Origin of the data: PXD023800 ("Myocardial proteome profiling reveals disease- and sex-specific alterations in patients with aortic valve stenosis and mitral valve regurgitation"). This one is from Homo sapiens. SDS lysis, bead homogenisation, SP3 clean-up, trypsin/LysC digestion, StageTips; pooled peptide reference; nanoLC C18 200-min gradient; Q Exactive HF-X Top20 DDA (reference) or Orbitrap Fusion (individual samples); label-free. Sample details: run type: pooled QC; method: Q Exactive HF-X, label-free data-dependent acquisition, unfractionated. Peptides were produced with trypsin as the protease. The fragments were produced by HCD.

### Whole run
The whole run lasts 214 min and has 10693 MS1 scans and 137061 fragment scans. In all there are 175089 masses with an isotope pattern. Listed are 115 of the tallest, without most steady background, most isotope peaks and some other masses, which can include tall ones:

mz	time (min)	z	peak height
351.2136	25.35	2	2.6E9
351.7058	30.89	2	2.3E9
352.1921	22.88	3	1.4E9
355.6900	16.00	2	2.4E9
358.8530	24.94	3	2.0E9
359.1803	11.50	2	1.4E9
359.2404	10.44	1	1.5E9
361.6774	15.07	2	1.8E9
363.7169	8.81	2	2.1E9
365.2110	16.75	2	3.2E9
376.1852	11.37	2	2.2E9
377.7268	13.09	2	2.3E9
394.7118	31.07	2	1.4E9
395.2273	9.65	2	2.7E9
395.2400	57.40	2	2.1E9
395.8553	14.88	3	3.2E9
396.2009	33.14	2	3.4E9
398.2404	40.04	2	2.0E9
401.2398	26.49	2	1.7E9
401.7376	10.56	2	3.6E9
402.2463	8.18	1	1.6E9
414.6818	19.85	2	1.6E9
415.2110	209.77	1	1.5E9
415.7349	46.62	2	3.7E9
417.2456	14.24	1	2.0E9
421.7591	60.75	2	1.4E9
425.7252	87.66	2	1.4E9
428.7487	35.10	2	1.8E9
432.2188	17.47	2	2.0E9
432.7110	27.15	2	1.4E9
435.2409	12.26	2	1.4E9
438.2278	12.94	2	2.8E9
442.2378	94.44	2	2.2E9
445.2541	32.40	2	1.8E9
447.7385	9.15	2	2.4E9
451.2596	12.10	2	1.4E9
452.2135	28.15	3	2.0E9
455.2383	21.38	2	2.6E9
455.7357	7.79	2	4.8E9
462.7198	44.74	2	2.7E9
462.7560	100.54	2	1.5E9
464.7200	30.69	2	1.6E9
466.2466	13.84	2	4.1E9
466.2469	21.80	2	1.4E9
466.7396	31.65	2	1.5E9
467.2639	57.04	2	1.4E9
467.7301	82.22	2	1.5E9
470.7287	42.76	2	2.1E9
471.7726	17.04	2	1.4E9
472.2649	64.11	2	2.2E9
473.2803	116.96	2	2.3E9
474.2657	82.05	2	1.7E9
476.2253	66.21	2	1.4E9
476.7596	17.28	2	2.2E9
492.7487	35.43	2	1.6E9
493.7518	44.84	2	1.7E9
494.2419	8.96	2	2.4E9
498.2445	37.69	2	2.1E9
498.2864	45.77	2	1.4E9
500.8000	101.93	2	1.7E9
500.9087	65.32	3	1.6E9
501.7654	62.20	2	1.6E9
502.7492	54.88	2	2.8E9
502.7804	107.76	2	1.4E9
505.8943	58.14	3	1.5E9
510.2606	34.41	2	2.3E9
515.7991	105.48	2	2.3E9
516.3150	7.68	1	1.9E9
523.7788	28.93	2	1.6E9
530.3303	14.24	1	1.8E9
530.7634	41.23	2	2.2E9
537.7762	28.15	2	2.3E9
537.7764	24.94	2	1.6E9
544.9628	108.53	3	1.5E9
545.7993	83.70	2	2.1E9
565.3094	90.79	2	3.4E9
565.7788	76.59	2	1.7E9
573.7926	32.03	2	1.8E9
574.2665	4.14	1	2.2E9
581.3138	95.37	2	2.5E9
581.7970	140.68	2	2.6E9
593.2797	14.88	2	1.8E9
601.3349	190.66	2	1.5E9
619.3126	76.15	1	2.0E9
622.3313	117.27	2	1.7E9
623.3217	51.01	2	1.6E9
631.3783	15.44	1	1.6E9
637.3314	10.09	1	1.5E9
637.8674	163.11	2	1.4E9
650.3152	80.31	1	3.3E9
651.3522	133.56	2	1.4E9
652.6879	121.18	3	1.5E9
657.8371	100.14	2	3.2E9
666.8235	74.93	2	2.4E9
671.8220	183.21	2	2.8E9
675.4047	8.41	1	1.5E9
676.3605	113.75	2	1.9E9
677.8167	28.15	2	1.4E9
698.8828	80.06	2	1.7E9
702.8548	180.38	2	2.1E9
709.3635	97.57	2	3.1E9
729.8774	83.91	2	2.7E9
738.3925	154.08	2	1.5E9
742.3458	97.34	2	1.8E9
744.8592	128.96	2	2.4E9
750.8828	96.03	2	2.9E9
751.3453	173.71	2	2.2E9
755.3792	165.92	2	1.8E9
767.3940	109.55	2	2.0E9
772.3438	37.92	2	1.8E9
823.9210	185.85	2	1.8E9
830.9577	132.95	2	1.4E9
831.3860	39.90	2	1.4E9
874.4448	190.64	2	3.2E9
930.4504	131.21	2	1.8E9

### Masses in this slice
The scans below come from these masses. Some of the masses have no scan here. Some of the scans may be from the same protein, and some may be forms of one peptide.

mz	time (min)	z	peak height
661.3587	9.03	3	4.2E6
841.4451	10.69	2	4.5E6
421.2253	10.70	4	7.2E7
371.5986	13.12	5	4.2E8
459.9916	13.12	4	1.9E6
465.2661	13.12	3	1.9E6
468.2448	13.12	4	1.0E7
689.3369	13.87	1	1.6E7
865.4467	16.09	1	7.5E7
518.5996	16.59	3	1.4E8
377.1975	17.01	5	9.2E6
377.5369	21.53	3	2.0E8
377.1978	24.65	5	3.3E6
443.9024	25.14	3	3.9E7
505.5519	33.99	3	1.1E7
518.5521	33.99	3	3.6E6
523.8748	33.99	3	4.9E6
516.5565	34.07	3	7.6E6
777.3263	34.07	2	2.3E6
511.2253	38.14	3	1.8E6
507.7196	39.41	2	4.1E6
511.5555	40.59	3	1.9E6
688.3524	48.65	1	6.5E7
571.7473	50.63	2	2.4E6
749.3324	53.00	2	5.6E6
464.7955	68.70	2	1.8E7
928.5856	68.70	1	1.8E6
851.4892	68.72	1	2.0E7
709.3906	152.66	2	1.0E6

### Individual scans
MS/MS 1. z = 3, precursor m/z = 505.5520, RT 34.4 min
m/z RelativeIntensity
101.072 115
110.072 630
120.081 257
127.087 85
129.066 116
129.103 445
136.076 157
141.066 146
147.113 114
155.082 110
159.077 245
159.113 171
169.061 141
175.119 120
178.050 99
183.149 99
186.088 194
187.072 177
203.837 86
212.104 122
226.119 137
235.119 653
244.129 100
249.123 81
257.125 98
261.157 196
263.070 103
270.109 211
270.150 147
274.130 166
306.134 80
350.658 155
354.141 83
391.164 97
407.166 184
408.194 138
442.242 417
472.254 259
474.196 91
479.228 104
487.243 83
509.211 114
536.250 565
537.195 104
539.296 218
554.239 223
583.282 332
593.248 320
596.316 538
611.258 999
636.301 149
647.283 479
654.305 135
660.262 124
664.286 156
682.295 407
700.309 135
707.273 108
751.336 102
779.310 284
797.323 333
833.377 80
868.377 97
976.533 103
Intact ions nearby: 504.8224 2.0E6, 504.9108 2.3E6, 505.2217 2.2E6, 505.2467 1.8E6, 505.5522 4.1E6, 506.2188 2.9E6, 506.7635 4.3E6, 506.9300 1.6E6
Assignment: HPGDFGADAQ(-17.03)GAM(+15.99)NK
Assignment confidence: favoured
Peak labels: b6 at 611.258; b2 at 235.119; H immonium at 110.072; y5 at 536.250; y6 at 647.283; y1-H2O at 129.103; b7 at 682.295; b8 at 797.323; y6-CH4SO at 583.282; b6-H2O at 593.248; b8-H2O at 779.310; y5-CH4SO at 472.254; F immonium at 120.081; AD-CO internal at 159.077; b5 at 554.239; PGD internal at 270.109; y2 at 261.157; b4 at 407.166; AD internal at 187.072; b3-H2O at 274.130; b7-H2O at 664.286; Q(-17.03)G-CO internal at 141.066; Q(-17.03)G internal at 169.061; y3 at 408.194; a7 at 654.305; GA internal at 129.066; GA-CO internal at 101.072; y1 at 147.113; PG internal at 155.082; y4 at 479.228; y2-NH3 at 244.129; y3-NH3 at 391.164; PGDFG internal at 474.196; PG-CO internal at 127.087; b6^2 at 306.134

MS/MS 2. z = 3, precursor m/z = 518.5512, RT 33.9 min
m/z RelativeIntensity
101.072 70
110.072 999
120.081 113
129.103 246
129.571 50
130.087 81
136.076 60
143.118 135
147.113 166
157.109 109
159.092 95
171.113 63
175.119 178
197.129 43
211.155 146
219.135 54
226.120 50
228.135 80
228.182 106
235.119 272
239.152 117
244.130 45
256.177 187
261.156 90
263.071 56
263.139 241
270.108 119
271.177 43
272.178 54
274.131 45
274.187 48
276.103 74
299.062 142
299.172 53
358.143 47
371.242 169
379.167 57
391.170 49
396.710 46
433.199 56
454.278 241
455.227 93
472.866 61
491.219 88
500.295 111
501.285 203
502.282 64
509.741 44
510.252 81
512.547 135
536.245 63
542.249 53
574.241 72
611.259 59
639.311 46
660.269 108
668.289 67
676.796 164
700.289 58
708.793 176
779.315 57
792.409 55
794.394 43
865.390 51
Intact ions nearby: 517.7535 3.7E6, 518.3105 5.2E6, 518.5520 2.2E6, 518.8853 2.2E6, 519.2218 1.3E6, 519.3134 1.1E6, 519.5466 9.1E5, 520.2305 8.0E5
Assignment: HPGDFGADAQGAM(+15.99)NK with a sodium ion in place of a proton (+21.982 Da); the site is not settled
Assignment confidence: probable
Peak labels: H immonium at 110.072; b2 at 235.119; y1-H2O at 129.103; y14^2 at 708.793; y1 at 147.113; y14-CH4SO^2 at 676.796; precursor-H2O^3 at 512.547; PGD internal at 270.108; F immonium at 120.081; y13^2 at 660.269; y2 at 261.156; y1-NH3 at 130.087; GAM(+15.99) internal at 276.103; y11^2 at 574.241; Q immonium at 101.072; y5 at 536.245; y14^3 at 472.866; b6 at 611.259; y14-NH3^2 at 700.289; y11-CH4SO^2 at 542.249; y3-NH3 at 391.170; y2-NH3 at 244.130; b3-H2O at 274.131

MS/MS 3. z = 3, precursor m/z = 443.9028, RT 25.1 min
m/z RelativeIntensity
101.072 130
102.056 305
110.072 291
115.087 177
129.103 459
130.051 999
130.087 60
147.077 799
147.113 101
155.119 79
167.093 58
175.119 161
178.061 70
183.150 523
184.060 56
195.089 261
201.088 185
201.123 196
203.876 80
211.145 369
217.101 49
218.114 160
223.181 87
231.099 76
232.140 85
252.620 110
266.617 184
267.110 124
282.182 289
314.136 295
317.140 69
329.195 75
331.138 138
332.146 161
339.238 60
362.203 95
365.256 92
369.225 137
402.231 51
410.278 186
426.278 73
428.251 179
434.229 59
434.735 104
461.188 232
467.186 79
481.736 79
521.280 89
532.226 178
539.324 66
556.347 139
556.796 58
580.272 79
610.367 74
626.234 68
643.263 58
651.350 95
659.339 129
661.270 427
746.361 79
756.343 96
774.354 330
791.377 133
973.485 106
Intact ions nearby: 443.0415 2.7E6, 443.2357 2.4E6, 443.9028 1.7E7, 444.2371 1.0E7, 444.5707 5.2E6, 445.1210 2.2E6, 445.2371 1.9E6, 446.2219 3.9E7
Assignment: GHHEAEIKPLAQ
Assignment confidence: uncertain
Lower-ranked matches: GHHEAELKPLAQ (uncertain)
Peak labels for the first candidate: y1-NH3 at 130.051; y1 at 147.077; PL-CO internal at 183.150; b6 at 661.270; PL internal at 211.145; b7 at 774.354; E immonium at 102.056; b3-H2O at 314.136; H immonium at 110.072; PLA internal at 282.182; b2 at 195.089; b4 at 461.188; KPLA internal at 410.278; y2-NH3 at 201.088; b5^2 at 266.617; y4 at 428.251; b5 at 532.226; b3 at 332.146; y2 at 218.114; y5 at 556.347; b6^2 at 331.138; Q immonium at 101.072; HE internal at 267.110; b7-H2O at 756.343; a7 at 746.361; HEAE internal at 467.186; b4^2 at 231.099; y5-NH3 at 539.324; IKP internal at 339.238; b6-H2O at 643.263; b10^2 at 556.796; a2 at 167.093

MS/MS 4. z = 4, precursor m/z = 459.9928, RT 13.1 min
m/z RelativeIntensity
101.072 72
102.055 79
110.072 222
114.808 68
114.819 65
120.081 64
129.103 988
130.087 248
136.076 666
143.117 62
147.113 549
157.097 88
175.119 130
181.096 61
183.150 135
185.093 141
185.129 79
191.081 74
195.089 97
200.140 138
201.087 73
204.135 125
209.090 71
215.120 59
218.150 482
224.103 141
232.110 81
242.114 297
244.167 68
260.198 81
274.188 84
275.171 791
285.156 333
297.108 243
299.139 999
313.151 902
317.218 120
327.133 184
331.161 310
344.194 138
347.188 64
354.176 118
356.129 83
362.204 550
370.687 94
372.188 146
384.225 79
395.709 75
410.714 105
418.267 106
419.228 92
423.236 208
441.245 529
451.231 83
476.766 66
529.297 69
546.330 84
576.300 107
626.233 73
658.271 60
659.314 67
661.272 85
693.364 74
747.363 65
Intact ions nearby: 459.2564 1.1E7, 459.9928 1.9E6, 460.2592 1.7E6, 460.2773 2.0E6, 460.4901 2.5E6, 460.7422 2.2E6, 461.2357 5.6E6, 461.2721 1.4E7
Assignment: not identified

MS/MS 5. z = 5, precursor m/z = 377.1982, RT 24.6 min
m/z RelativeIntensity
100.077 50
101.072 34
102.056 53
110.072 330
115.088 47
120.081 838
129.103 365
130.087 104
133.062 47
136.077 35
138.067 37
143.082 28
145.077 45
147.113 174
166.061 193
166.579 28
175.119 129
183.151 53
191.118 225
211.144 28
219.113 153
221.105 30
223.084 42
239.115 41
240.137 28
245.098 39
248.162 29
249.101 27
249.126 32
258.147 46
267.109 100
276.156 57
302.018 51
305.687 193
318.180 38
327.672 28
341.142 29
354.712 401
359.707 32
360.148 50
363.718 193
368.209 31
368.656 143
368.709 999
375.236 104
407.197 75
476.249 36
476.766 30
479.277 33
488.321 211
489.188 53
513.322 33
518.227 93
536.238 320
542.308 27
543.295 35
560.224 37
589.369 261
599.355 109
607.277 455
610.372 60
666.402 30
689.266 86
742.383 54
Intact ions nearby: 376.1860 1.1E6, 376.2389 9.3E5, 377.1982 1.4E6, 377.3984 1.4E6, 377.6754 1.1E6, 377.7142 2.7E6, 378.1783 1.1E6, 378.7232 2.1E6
Assignment: (+27.99)-GHHEAEIKPLAQSHATK
Assignment confidence: outside chance
Lower-ranked matches: (+27.99)-GHHEAELKPLAQSHATK (outside chance)
Peak labels for the first candidate: y1-H2O at 129.103; H immonium at 110.072; y1 at 147.113; y1-NH3 at 130.087; b6 at 689.266; y7 at 742.383; b4 at 489.188; E immonium at 102.056; b3 at 360.148; b2 at 223.084; b4^2 at 245.098; y9^3 at 318.180; b5 at 560.224; b13^3 at 476.249; y5 at 543.295; Q immonium at 101.072; y9^2 at 476.766; y2 at 248.162

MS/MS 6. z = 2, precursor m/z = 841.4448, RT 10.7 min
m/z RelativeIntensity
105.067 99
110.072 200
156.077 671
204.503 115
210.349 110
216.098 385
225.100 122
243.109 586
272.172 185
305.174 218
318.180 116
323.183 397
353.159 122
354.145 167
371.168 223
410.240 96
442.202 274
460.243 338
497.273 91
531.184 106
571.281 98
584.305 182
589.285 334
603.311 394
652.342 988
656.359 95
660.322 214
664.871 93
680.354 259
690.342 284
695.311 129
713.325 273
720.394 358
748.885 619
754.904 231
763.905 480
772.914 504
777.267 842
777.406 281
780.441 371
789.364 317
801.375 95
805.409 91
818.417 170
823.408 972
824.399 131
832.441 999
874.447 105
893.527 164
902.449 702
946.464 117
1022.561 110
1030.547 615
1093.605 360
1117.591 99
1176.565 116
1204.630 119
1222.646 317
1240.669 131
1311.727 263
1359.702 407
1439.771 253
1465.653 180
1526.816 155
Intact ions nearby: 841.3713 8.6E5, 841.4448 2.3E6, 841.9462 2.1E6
Assignment: KGHHEAEIKPLAQSH
Assignment confidence: uncertain
Lower-ranked matches: KGHHEAELKPLAQSH (uncertain)
Peak labels for the first candidate: precursor-H2O^2 at 832.441; y6 at 652.342; b8 at 902.449; y1 at 156.077; y13^2 at 748.885; b9 at 1030.547; y2 at 243.109; b14^2 at 763.905; y12 at 1359.702; b3 at 323.183; y11-NH3^2 at 603.311; QS internal at 216.098; y7 at 780.441; y10 at 1093.605; b13^2 at 720.394; b4 at 460.243; b5 at 589.285; b7 at 789.364; y11 at 1222.646; y14^2 at 777.406; y4 at 442.202; b12 at 1311.727; y12^2 at 680.354; b13 at 1439.771; b14-H2O^2 at 754.904; y3 at 371.168; b3-H2O at 305.174; b6 at 660.322; H immonium at 110.072; y3-NH3 at 354.145; y8 at 893.527; b14 at 1526.816; b11 at 1240.669; y2-H2O at 225.100; y3-H2O at 353.159; y11-H2O at 1204.630; y9 at 1022.561; b5-H2O at 571.281; PLAQ internal at 410.240; b12^2 at 656.359; PLAQS internal at 497.273

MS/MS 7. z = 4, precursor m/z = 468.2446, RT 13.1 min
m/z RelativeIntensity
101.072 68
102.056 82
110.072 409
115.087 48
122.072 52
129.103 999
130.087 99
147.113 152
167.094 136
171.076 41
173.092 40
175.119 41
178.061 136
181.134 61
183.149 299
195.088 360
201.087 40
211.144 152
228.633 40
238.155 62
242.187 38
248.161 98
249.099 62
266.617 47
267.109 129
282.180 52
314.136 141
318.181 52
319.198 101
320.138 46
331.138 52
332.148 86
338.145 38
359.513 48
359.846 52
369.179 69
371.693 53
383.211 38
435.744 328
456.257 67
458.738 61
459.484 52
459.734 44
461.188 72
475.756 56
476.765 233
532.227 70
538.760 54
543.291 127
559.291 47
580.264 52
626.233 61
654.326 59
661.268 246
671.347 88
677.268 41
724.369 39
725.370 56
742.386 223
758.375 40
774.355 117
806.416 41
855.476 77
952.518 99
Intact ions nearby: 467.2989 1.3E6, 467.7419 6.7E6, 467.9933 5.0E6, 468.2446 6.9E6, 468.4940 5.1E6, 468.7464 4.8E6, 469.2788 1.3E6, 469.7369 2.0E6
Assignment: no confident match

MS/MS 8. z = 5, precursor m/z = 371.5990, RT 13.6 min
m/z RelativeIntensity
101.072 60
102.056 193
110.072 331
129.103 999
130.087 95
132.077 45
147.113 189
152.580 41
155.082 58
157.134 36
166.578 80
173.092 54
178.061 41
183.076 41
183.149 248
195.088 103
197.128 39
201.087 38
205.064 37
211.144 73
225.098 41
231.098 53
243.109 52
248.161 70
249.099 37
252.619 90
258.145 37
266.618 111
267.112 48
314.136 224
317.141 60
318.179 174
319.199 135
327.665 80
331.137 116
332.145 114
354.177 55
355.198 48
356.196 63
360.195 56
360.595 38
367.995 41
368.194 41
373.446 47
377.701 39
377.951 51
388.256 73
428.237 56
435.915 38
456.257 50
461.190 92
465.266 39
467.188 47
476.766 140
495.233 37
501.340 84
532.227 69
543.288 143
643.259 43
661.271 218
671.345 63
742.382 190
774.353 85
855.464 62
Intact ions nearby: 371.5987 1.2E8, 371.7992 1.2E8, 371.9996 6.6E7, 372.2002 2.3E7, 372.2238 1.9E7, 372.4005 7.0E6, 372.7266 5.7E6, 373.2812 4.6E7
Assignment: GHHEAEIKPLAQSHATK
Assignment confidence: favoured
Lower-ranked matches: GHHEAELKPLAQSHATK (outside chance)
Peak labels for the first candidate: y1-H2O at 129.103; H immonium at 110.072; PL-CO internal at 183.149; b3-H2O at 314.136; b6 at 661.271; E immonium at 102.056; y7 at 742.382; y1 at 147.113; y9^3 at 318.179; y5 at 543.288; y9^2 at 476.766; y3 at 319.199; b6^2 at 331.137; b3 at 332.145; b5^2 at 266.618; b2 at 195.088; y1-NH3 at 130.087; b4 at 461.190; b7 at 774.353; y6-NH3^2 at 327.665; b3^2 at 166.578; PL internal at 211.144; y2 at 248.161; b5 at 532.227; y6 at 671.345; y8 at 855.464; Q immonium at 101.072; AT-H2O internal at 155.082; y8^2 at 428.237; y16^5 at 360.195; AT internal at 173.092; b4^2 at 231.098; y4 at 456.257; HE internal at 267.112; HEAE internal at 467.188; b6-H2O at 643.259; precursor-NH3^5 at 368.194; SH internal at 225.098; precursor-H2O^5 at 367.995; EA-H2O internal at 183.076; y13^3 at 465.266; EA internal at 201.087; HE-H2O internal at 249.099

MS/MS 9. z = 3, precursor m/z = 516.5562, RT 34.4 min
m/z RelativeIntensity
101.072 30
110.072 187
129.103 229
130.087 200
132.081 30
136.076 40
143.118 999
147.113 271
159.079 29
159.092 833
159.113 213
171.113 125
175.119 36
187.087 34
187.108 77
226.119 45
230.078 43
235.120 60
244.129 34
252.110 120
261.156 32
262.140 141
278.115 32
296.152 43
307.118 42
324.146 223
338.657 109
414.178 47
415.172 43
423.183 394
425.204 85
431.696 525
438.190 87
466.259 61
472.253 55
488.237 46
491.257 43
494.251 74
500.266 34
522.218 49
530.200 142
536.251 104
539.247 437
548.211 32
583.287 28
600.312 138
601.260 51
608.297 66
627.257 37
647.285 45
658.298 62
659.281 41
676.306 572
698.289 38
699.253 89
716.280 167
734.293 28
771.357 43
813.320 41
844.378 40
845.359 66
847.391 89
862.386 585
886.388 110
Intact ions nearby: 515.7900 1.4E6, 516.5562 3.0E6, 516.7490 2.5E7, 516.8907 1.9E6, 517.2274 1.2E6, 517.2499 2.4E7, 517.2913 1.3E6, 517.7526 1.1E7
Assignment: HP(+15.99)GDFGADAQGAM(+15.99)NK
Assignment confidence: uncertain
Peak labels: y1 at 147.113; y1-H2O at 129.103; y6-NH3^2 at 324.146; y1-NH3 at 130.087; H immonium at 110.072; y6-CH4SO at 600.312; y5 at 536.251; y5-CH4SO at 472.253; y6-NH3 at 647.285; b8 at 813.320; b7 at 698.289; b6 at 627.257; y2-NH3 at 244.129; y2 at 261.156; Q immonium at 101.072

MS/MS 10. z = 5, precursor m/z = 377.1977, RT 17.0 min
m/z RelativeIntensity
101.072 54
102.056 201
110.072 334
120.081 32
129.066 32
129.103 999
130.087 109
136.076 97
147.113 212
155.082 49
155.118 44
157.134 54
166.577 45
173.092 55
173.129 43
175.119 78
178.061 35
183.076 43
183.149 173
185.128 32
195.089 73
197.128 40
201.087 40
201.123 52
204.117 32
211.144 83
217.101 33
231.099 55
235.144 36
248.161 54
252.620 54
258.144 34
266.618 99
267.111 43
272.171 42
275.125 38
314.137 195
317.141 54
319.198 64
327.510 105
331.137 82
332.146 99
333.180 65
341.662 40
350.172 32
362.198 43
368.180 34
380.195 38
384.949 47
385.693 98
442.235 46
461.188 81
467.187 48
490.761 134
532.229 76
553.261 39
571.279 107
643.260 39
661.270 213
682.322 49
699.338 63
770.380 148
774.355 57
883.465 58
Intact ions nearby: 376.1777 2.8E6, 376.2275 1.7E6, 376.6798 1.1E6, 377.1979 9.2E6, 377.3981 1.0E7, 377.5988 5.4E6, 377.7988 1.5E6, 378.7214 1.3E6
Assignment: GHHEAEIKPLAQS(+27.99)HATK
Assignment confidence: uncertain
Lower-ranked matches: GHHEAELKPLAQS(+27.99)HATK (uncertain)
Peak labels for the first candidate: y1-H2O at 129.103; H immonium at 110.072; b6 at 661.270; y1 at 147.113; E immonium at 102.056; b3-H2O at 314.137; PL-CO internal at 183.149; y7 at 770.380; y9^2 at 490.761; y1-NH3 at 130.087; y5 at 571.279; y9^3 at 327.510; b3 at 332.146; b5^2 at 266.618; y7^2 at 385.693; PL internal at 211.144; b6^2 at 331.137; b4 at 461.188; b5 at 532.229; b2 at 195.089; y3 at 319.198; y6 at 699.338; y8 at 883.465; b7 at 774.355; b4^2 at 231.099; AT internal at 173.092; y2 at 248.161; Q immonium at 101.072; LA-CO internal at 157.134; AT-H2O internal at 155.082; y6-NH3 at 682.322; HEAE internal at 467.187; y8^2 at 442.235; b3^2 at 166.577; EA-H2O internal at 183.076; HE internal at 267.111; y6-NH3^2 at 341.662; EA internal at 201.087; b6-H2O at 643.260; HH internal at 275.125; y6^2 at 350.172; LA internal at 185.128

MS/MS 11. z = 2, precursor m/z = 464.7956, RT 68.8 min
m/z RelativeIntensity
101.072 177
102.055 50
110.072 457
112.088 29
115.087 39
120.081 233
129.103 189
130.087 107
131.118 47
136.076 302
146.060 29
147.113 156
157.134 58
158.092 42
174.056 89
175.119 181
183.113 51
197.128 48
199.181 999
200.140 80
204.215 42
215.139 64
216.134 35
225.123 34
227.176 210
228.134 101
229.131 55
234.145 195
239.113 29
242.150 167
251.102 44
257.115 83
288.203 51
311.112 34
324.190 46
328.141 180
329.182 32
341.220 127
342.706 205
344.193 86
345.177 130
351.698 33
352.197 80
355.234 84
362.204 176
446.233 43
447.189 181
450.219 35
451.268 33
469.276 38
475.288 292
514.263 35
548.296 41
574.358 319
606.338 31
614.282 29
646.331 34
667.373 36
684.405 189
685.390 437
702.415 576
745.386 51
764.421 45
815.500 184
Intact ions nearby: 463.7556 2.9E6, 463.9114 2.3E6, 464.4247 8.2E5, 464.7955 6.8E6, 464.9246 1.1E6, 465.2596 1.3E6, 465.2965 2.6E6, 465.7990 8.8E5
Assignment: IIQVLQSK
Assignment confidence: secure
Peak labels: a2 at 199.181; y6 at 702.415; y6-NH3 at 685.390; y5 at 574.358; y4 at 475.288; b2 at 227.176; y6-H2O^2 at 342.706; y2 at 234.145; y6-H2O at 684.405; y1-H2O at 129.103; y7 at 815.500; Q immonium at 101.072; y3 at 362.204; IQ internal at 242.150; y1 at 147.113; y3-NH3 at 345.177; IQV internal at 341.220; y1-NH3 at 130.087; QV internal at 228.134; y3-H2O at 344.193; b3 at 355.234; QV-CO internal at 200.140; QVLQ internal at 469.276; y2-H2O at 216.134; LQS internal at 329.182

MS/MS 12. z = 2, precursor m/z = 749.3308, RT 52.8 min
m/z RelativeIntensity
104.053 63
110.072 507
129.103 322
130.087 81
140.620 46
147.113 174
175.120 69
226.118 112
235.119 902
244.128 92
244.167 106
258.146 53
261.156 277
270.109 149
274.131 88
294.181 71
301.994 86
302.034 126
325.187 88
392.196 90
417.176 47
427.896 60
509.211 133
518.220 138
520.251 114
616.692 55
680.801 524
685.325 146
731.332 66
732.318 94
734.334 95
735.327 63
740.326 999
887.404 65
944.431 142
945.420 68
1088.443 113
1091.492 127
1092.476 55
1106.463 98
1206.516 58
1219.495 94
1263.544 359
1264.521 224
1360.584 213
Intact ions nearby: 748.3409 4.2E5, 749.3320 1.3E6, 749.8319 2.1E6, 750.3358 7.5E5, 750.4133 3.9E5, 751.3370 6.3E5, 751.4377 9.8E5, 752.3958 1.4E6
Compared with scan 2, the neutral mass is about 55.98 Da lighter. Shared peaks include scan 2's b2, y1 and y2. Shifted by that mass, divided by the ion's charge: scan 2's y14^2 to 680.801.
Assignment: HPGDFGAD(-18.01)AQGAMNK
Assignment confidence: probable
Peak labels: precursor-H2O^2 at 740.326; b2 at 235.119; y14^2 at 680.801; H immonium at 110.072; y13 at 1263.544; y1-H2O at 129.103; y2 at 261.156; y14 at 1360.584; y1 at 147.113; PGD internal at 270.109; y10 at 944.431; b11^2 at 518.220; b11-H2O^2 at 509.211; y11 at 1091.492; y5 at 520.251; b12-H2O at 1088.443; b12 at 1106.463; b13-H2O at 1219.495; y2-NH3 at 244.128; y3 at 392.196; b3-H2O at 274.131; y1-NH3 at 130.087; y9 at 887.404; M immonium at 104.053; y12 at 1206.516; PGDF internal at 417.176

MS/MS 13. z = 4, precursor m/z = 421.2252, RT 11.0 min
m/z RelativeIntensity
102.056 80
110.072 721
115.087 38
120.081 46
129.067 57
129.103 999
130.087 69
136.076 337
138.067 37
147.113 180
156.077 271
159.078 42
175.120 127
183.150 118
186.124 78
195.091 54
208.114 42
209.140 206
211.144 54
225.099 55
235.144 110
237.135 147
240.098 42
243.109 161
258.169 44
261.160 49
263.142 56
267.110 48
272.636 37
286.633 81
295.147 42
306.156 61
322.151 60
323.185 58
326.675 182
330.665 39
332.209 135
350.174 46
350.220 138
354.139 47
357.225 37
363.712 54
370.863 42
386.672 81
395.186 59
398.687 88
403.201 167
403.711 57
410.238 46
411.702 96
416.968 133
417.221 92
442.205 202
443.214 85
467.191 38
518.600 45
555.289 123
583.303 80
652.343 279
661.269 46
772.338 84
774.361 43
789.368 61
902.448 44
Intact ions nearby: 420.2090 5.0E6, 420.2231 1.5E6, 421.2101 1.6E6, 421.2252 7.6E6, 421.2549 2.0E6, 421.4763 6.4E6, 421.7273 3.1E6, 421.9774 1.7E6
Assignment: KGHHEAEIKPLAQSH
Assignment confidence: uncertain
Lower-ranked matches: KGHHEAELKPLAQSH (uncertain)
Peak labels for the first candidate: H immonium at 110.072; y6 at 652.343; y1 at 156.077; y4 at 442.205; y6^2 at 326.675; y2 at 243.109; precursor-NH3^4 at 416.968; y5 at 555.289; PL-CO internal at 183.150; precursor-NH3^4 M+1 at 417.221; b4-NH3 at 443.214; b7-NH3 at 772.338; b5-NH3^2 at 286.633; b7-NH3^2 at 386.672; E immonium at 102.056; b2 at 186.124; b7 at 789.368; b3-NH3 at 306.156; b6-NH3^2 at 322.151; b7^2 at 395.186; b3 at 323.185; y2-H2O at 225.099; PL internal at 211.144; HE internal at 267.110; y3-NH3 at 354.139; PLAQ internal at 410.238; y14^3 at 518.600; b8 at 902.448; b5^2 at 295.147; b6^2 at 330.665; HEAE internal at 467.191; y1-H2O at 138.067

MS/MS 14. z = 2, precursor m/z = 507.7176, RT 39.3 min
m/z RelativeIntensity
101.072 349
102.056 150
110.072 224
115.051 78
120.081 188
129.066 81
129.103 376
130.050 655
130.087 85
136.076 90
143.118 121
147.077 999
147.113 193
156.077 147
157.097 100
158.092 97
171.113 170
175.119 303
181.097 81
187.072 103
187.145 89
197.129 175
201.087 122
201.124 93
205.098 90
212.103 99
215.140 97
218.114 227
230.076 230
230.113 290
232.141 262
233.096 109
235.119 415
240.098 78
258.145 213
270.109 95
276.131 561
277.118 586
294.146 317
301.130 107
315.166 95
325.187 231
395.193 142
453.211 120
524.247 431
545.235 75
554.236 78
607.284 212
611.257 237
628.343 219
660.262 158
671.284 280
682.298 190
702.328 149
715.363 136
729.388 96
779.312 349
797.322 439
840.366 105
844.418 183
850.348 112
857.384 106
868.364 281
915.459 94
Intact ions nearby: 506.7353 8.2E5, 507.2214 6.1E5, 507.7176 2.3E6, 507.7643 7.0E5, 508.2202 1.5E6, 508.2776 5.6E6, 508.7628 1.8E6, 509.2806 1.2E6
Assignment: HPGDFGADAQ
Assignment confidence: secure
Peak labels: y1 at 147.077; y1-NH3 at 130.050; b8 at 797.322; b2 at 235.119; b8-H2O at 779.312; Q immonium at 101.072; b9 at 868.364; b6 at 611.257; y2 at 218.114; H immonium at 110.072; b7 at 682.298; F immonium at 120.081; y2-NH3 at 201.087; b9-H2O at 850.348; a9 at 840.366; PGD internal at 270.109; y1-H2O at 129.066; b5 at 554.236; PGDFGA internal at 545.235

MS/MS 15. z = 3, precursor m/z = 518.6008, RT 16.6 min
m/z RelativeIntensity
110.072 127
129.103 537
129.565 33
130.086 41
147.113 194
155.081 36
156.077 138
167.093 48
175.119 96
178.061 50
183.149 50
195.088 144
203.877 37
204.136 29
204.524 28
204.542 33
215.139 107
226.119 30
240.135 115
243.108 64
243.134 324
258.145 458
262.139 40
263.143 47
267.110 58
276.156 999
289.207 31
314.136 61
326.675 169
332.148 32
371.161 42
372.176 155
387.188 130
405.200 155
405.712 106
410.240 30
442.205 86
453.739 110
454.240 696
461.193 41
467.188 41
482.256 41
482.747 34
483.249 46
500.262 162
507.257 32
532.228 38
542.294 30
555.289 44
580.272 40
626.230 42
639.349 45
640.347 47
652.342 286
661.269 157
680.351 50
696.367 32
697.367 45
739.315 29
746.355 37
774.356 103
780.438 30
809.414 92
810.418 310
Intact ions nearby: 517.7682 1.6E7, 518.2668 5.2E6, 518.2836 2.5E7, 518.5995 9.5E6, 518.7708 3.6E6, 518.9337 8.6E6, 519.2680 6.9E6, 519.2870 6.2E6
Assignment: GHHEAEIKPLAQSH
Assignment confidence: uncertain
Lower-ranked matches: GHHEAELKPLAQSH (uncertain)
Peak labels for the first candidate: y6 at 652.342; y6^2 at 326.675; b6 at 661.269; b2 at 195.088; y1 at 156.077; H immonium at 110.072; b7 at 774.356; y4 at 442.205; y2 at 243.108; b3-H2O at 314.136; y12^2 at 680.351; a2 at 167.093; y5 at 555.289; b4 at 461.193; HEAE internal at 467.188; b5 at 532.228; a7 at 746.355; b3 at 332.148; y7 at 780.438; PLAQ internal at 410.240

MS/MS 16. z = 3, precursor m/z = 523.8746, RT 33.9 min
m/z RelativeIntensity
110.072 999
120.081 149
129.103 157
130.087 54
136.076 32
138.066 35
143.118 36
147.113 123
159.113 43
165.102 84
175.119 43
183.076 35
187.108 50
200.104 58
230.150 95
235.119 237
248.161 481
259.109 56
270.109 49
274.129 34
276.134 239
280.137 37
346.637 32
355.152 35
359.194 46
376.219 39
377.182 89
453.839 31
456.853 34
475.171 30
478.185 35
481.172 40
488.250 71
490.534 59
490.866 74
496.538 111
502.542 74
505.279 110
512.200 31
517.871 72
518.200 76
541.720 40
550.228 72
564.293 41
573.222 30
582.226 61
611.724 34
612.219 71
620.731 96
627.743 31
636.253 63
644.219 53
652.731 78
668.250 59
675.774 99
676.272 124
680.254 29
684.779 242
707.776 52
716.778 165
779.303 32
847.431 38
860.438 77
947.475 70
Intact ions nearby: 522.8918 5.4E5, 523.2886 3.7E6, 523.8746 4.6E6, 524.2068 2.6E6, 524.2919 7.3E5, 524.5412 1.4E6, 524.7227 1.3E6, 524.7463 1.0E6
Assignment: none found

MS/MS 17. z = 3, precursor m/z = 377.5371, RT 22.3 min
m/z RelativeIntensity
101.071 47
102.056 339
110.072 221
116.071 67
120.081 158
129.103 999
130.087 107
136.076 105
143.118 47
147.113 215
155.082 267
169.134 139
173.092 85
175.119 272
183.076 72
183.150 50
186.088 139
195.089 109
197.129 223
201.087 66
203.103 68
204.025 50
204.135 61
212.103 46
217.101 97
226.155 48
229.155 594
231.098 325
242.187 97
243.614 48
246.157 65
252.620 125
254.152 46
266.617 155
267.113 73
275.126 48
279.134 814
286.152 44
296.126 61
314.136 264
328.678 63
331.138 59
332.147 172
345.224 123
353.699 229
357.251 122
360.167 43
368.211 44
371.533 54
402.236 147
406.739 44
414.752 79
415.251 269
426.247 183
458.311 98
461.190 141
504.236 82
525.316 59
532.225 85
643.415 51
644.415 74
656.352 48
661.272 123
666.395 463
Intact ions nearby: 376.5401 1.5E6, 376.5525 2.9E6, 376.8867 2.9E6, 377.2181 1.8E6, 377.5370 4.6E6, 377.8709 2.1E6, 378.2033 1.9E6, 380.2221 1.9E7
Assignment: GHHEAEIKPL
Assignment confidence: uncertain
Lower-ranked matches: GHHEAELKPL (uncertain)
Peak labels for the first candidate: y2 at 229.155; E immonium at 102.056; b4^2 at 231.098; b3-H2O at 314.136; H immonium at 110.072; b3 at 332.147; b5^2 at 266.617; b4 at 461.190; b6 at 661.272; y3 at 357.251; b2 at 195.089; b5 at 532.225; a5 at 504.236; b6^2 at 331.138; precursor-H2O^3 at 371.533

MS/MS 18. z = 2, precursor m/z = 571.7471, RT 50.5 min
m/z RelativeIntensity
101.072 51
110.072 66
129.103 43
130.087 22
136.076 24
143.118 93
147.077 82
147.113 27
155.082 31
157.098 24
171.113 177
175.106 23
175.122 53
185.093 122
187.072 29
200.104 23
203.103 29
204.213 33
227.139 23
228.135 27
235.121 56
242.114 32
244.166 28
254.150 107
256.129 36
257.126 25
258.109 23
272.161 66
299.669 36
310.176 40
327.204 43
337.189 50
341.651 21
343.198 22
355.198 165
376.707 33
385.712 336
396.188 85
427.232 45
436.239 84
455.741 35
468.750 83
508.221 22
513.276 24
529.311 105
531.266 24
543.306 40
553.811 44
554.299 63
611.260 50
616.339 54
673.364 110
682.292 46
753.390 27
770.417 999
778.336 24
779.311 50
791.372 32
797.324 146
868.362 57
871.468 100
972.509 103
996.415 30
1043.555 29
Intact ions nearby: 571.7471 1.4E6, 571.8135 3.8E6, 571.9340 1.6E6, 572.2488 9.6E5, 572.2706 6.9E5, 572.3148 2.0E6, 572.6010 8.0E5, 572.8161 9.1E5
Compared with scan 14, this peptide measures about 128.06 Da heavier. Recurring here: that scan's b2, b6, b7, b8 and b9.
Assignment: HPGDFGADAQGA
Assignment confidence: probable
Peak labels: b8 at 797.324; y2 at 147.077; H immonium at 110.072; b9 at 868.362; b2 at 235.121; Q immonium at 101.072; b6 at 611.260; b8-H2O at 779.311; b7 at 682.292; b10 at 996.415; y3-H2O at 257.126; y3-NH3 at 258.109; b7^2 at 341.651

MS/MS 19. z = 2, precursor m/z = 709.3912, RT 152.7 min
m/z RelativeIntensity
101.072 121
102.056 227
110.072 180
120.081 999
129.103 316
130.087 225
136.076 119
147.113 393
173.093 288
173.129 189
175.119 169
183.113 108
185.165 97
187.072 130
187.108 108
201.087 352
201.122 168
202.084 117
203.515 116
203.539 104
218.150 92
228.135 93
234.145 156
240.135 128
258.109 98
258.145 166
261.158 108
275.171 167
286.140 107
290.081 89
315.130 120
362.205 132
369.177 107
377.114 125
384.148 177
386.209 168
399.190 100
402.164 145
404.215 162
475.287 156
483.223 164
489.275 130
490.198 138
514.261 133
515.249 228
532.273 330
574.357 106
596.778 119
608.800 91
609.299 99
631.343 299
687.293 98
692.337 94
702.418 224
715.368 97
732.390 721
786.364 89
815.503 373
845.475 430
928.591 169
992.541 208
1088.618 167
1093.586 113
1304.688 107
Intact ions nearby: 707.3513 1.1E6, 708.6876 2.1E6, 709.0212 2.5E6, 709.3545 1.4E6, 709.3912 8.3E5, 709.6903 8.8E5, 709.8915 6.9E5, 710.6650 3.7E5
Against scan 11, the neutral mass is about 489.19 Da heavier. The peaks in common include scan 11's y1, y2, y3, y4, y5, y6 and y7.
Assignment: ISEC(+57.02)IIQVLQSK
Assignment confidence: secure
Peak labels: y1 at 147.113; y7 at 815.503; y1-H2O at 129.103; E immonium at 102.056; y1-NH3 at 130.087; y6 at 702.418; a2 at 173.129; y8 at 928.591; b2 at 201.122; y9 at 1088.618; y4 at 475.287; y2 at 234.145; b4 at 490.198; y3 at 362.205; SEC(+57.02) internal at 377.114; Q immonium at 101.072; b2-H2O at 183.113; y11 at 1304.688; y5 at 574.357

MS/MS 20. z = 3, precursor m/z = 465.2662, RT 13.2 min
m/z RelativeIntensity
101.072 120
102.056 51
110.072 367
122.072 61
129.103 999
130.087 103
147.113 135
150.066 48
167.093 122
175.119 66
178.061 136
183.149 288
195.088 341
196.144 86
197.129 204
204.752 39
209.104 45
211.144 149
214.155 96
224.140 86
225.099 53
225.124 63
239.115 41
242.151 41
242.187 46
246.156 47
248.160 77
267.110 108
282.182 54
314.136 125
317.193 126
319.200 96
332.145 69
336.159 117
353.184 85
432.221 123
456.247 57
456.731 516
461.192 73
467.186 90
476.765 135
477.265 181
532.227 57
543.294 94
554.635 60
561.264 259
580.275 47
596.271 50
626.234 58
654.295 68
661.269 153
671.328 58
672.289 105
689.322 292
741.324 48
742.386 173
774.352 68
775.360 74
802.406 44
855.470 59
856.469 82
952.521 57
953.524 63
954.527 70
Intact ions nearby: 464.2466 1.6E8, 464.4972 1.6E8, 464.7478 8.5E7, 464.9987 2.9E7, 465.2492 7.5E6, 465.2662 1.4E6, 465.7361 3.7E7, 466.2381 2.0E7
Assignment: AEIKPLAQSHATK
Assignment confidence: uncertain
Lower-ranked matches: AELKPLAQSHATK (uncertain)
Peak labels for the first candidate: y1-H2O at 129.103; H immonium at 110.072; y7 at 742.386; y1 at 147.113; y9^2 at 476.765; Q immonium at 101.072; y1-NH3 at 130.087; y3 at 319.200; y5 at 543.294; y2 at 248.160; y9 M+2 at 954.527; y9 M+1 at 953.524; y8 at 855.470; y9 at 952.521; E immonium at 102.056

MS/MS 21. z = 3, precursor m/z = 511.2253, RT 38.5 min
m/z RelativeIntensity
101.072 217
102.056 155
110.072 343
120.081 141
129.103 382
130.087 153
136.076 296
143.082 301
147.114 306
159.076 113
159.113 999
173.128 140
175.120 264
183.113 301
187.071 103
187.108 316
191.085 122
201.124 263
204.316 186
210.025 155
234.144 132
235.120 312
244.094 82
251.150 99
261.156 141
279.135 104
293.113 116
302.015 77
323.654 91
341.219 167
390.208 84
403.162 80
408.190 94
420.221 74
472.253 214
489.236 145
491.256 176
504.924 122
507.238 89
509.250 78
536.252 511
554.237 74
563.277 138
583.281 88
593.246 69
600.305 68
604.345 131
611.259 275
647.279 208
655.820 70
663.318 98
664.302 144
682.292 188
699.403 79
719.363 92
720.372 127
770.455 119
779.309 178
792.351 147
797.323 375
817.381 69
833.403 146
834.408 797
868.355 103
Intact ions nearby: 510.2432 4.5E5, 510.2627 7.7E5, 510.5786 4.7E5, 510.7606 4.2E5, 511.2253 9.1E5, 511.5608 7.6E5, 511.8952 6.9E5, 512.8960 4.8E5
Compared with scan 2, this peptide measures about 21.98 Da lighter. Shared peaks include that scan's b2, b6, y1, y2 and y5.
Assignment: HPGDFGADAQGAM(+15.99)NK
Assignment confidence: secure
Peak labels: y5 at 536.252; y1-H2O at 129.103; b8 at 797.323; H immonium at 110.072; b2 at 235.120; y1 at 147.114; b6 at 611.259; Q immonium at 101.072; y5-CH4SO at 472.253; y6-NH3 at 647.279; b7 at 682.292; b8-H2O at 779.309; y1-NH3 at 130.087; y6 at 664.302; F immonium at 120.081; y2 at 261.156; b9 at 868.355; y3 at 408.190; GAD internal at 244.094; b5 at 554.237; b6-H2O at 593.246

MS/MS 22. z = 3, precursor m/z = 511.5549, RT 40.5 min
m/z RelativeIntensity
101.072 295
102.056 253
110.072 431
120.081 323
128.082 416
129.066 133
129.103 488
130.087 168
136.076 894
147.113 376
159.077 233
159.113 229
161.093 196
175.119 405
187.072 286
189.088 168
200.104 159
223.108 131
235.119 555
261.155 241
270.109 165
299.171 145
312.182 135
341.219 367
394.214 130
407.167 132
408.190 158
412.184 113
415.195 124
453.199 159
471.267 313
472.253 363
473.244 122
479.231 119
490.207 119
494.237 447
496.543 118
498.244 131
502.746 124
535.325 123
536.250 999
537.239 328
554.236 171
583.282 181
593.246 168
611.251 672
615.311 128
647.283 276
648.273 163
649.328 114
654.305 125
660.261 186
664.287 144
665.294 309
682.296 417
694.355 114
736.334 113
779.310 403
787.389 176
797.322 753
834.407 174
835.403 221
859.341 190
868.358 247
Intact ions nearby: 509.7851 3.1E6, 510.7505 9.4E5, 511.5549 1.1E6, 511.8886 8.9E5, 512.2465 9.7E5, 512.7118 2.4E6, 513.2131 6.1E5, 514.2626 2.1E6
Relative to scan 21, the neutral mass is about 0.99 Da heavier. Shared peaks include scan 21's b6, b7, b8, b9, y1, y2, y3 and y5. Moved by the same mass: that scan's y6 to 665.294.
Assignment: HPGDFGADAQ(+0.98)GAM(+15.99)NK
Assignment confidence: secure
Peak labels: y5 at 536.250; b8 at 797.322; b6 at 611.251; b2 at 235.119; y1-H2O at 129.103; H immonium at 110.072; b7 at 682.296; b8-H2O at 779.310; y1 at 147.113; y5-CH4SO at 472.253; F immonium at 120.081; y6 at 665.294; GA-CO internal at 101.072; AD internal at 187.072; b9 at 868.358; y2 at 261.155; AD-CO internal at 159.077; b5 at 554.236; b6-H2O at 593.246; y1-NH3 at 130.087; PGD internal at 270.109; y6-NH3 at 648.273; y3 at 408.190; b7-H2O at 664.287; GA internal at 129.066; b4 at 407.167; y4 at 479.231; y10^2 at 490.207; y7 at 736.334

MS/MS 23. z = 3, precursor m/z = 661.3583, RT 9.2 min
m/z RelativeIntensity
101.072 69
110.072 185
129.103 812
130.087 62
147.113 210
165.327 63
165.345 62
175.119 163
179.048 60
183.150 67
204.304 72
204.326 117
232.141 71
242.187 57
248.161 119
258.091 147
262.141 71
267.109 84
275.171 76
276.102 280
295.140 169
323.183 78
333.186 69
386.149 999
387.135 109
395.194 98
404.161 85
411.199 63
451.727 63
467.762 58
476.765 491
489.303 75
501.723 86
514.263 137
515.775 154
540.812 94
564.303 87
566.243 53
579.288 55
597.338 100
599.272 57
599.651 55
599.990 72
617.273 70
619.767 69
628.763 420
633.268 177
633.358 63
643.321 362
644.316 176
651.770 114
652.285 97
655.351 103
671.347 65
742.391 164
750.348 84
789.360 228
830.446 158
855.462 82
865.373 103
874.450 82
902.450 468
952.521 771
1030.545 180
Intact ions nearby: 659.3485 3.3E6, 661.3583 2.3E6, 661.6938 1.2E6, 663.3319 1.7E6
Assignment: KGHHEAEIKPLAQSHATK
Assignment confidence: favoured
Lower-ranked matches: KGHHEAELKPLAQSHATK (outside chance)
Peak labels for the first candidate: y1-H2O at 129.103; y9 at 952.521; y9^2 at 476.765; b8 at 902.450; b7 at 789.360; y1 at 147.113; H immonium at 110.072; b9 at 1030.545; b5^2 at 295.140; y7 at 742.391; y15^2 at 830.446; b9^2 at 515.775; y2 at 248.161; precursor-H2O^3 at 655.351; y10^2 at 540.812; b10^2 at 564.303; y8 at 855.462; a8 at 874.450; b3 at 323.183; y16^3 M+1 at 599.990; Q immonium at 101.072; y6 at 671.347; b8^2 at 451.727; y1-NH3 at 130.087; y9-H2O^2 at 467.762; y16^3 at 599.651

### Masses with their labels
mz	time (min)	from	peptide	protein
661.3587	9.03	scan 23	KGHHEAEIKPLAQSHATK (I or L uncertain)	MB
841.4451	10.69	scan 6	KGHHEAEIKPLAQSH (I or L uncertain)	MB
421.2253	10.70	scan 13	KGHHEAEIKPLAQSH (I or L uncertain)	MB
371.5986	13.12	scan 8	GHHEAEIKPLAQSHATK (I or L uncertain)	MB
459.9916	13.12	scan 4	unassigned	-
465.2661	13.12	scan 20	AEIKPLAQSHATK (I or L uncertain)	MB
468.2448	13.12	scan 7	unassigned	-
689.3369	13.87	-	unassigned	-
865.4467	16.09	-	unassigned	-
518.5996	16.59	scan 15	GHHEAEIKPLAQSH (I or L uncertain)	MB
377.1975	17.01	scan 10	GHHEAEIKPLAQS(+27.99)HATK (I or L uncertain)	MB
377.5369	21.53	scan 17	GHHEAEIKPL (I or L uncertain)	MB
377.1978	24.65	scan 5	(+27.99)-GHHEAEIKPLAQSHATK (only a guess)	MB, if the peptide is right
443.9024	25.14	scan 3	GHHEAEIKPLAQ (I or L uncertain)	MB
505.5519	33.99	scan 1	HPGDFGADAQ(-17.03)GAM(+15.99)NK (uncertain)	MB, if the peptide is right
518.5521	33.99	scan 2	HPGDFGADAQGAM(+15.99)NK with a sodium ion in place of a proton (+21.982 Da) (unlocalised)	MB
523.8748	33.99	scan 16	unassigned	-
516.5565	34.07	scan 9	HP(+15.99)GDFGADAQGAM(+15.99)NK (only a guess)	MB, if the peptide is right
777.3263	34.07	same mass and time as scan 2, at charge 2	HPGDFGADAQGAM(+15.99)NK plus a sodium ion in place of a proton (+21.982 Da), site not determined	MB
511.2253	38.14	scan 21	HPGDFGADAQGAM(+15.99)NK	MB
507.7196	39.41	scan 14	HPGDFGADAQ	MB
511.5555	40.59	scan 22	HPGDFGADAQ(+0.98)GAM(+15.99)NK	MB
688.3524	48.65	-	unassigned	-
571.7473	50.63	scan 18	HPGDFGADAQGA	MB
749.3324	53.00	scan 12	HPGDFGAD(-18.01)AQGAMNK	MB
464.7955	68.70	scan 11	IIQVLQSK	MB
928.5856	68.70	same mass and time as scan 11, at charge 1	IIQVLQSK	MB
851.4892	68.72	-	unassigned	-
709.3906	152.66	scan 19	ISEC(+57.02)IIQVLQSK	MB

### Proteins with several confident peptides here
- Scans 2, 3, 6, 8, 10, 11, 12, 13, 14, 15, 17, 18, 19, 20, 21, 22 and 23: 12 peptides of Myoglobin (MB, P02144). These scans cover residues 80-97 and 108-134 of its 154 residues. Scans 1, 5 and 9 may belong here too.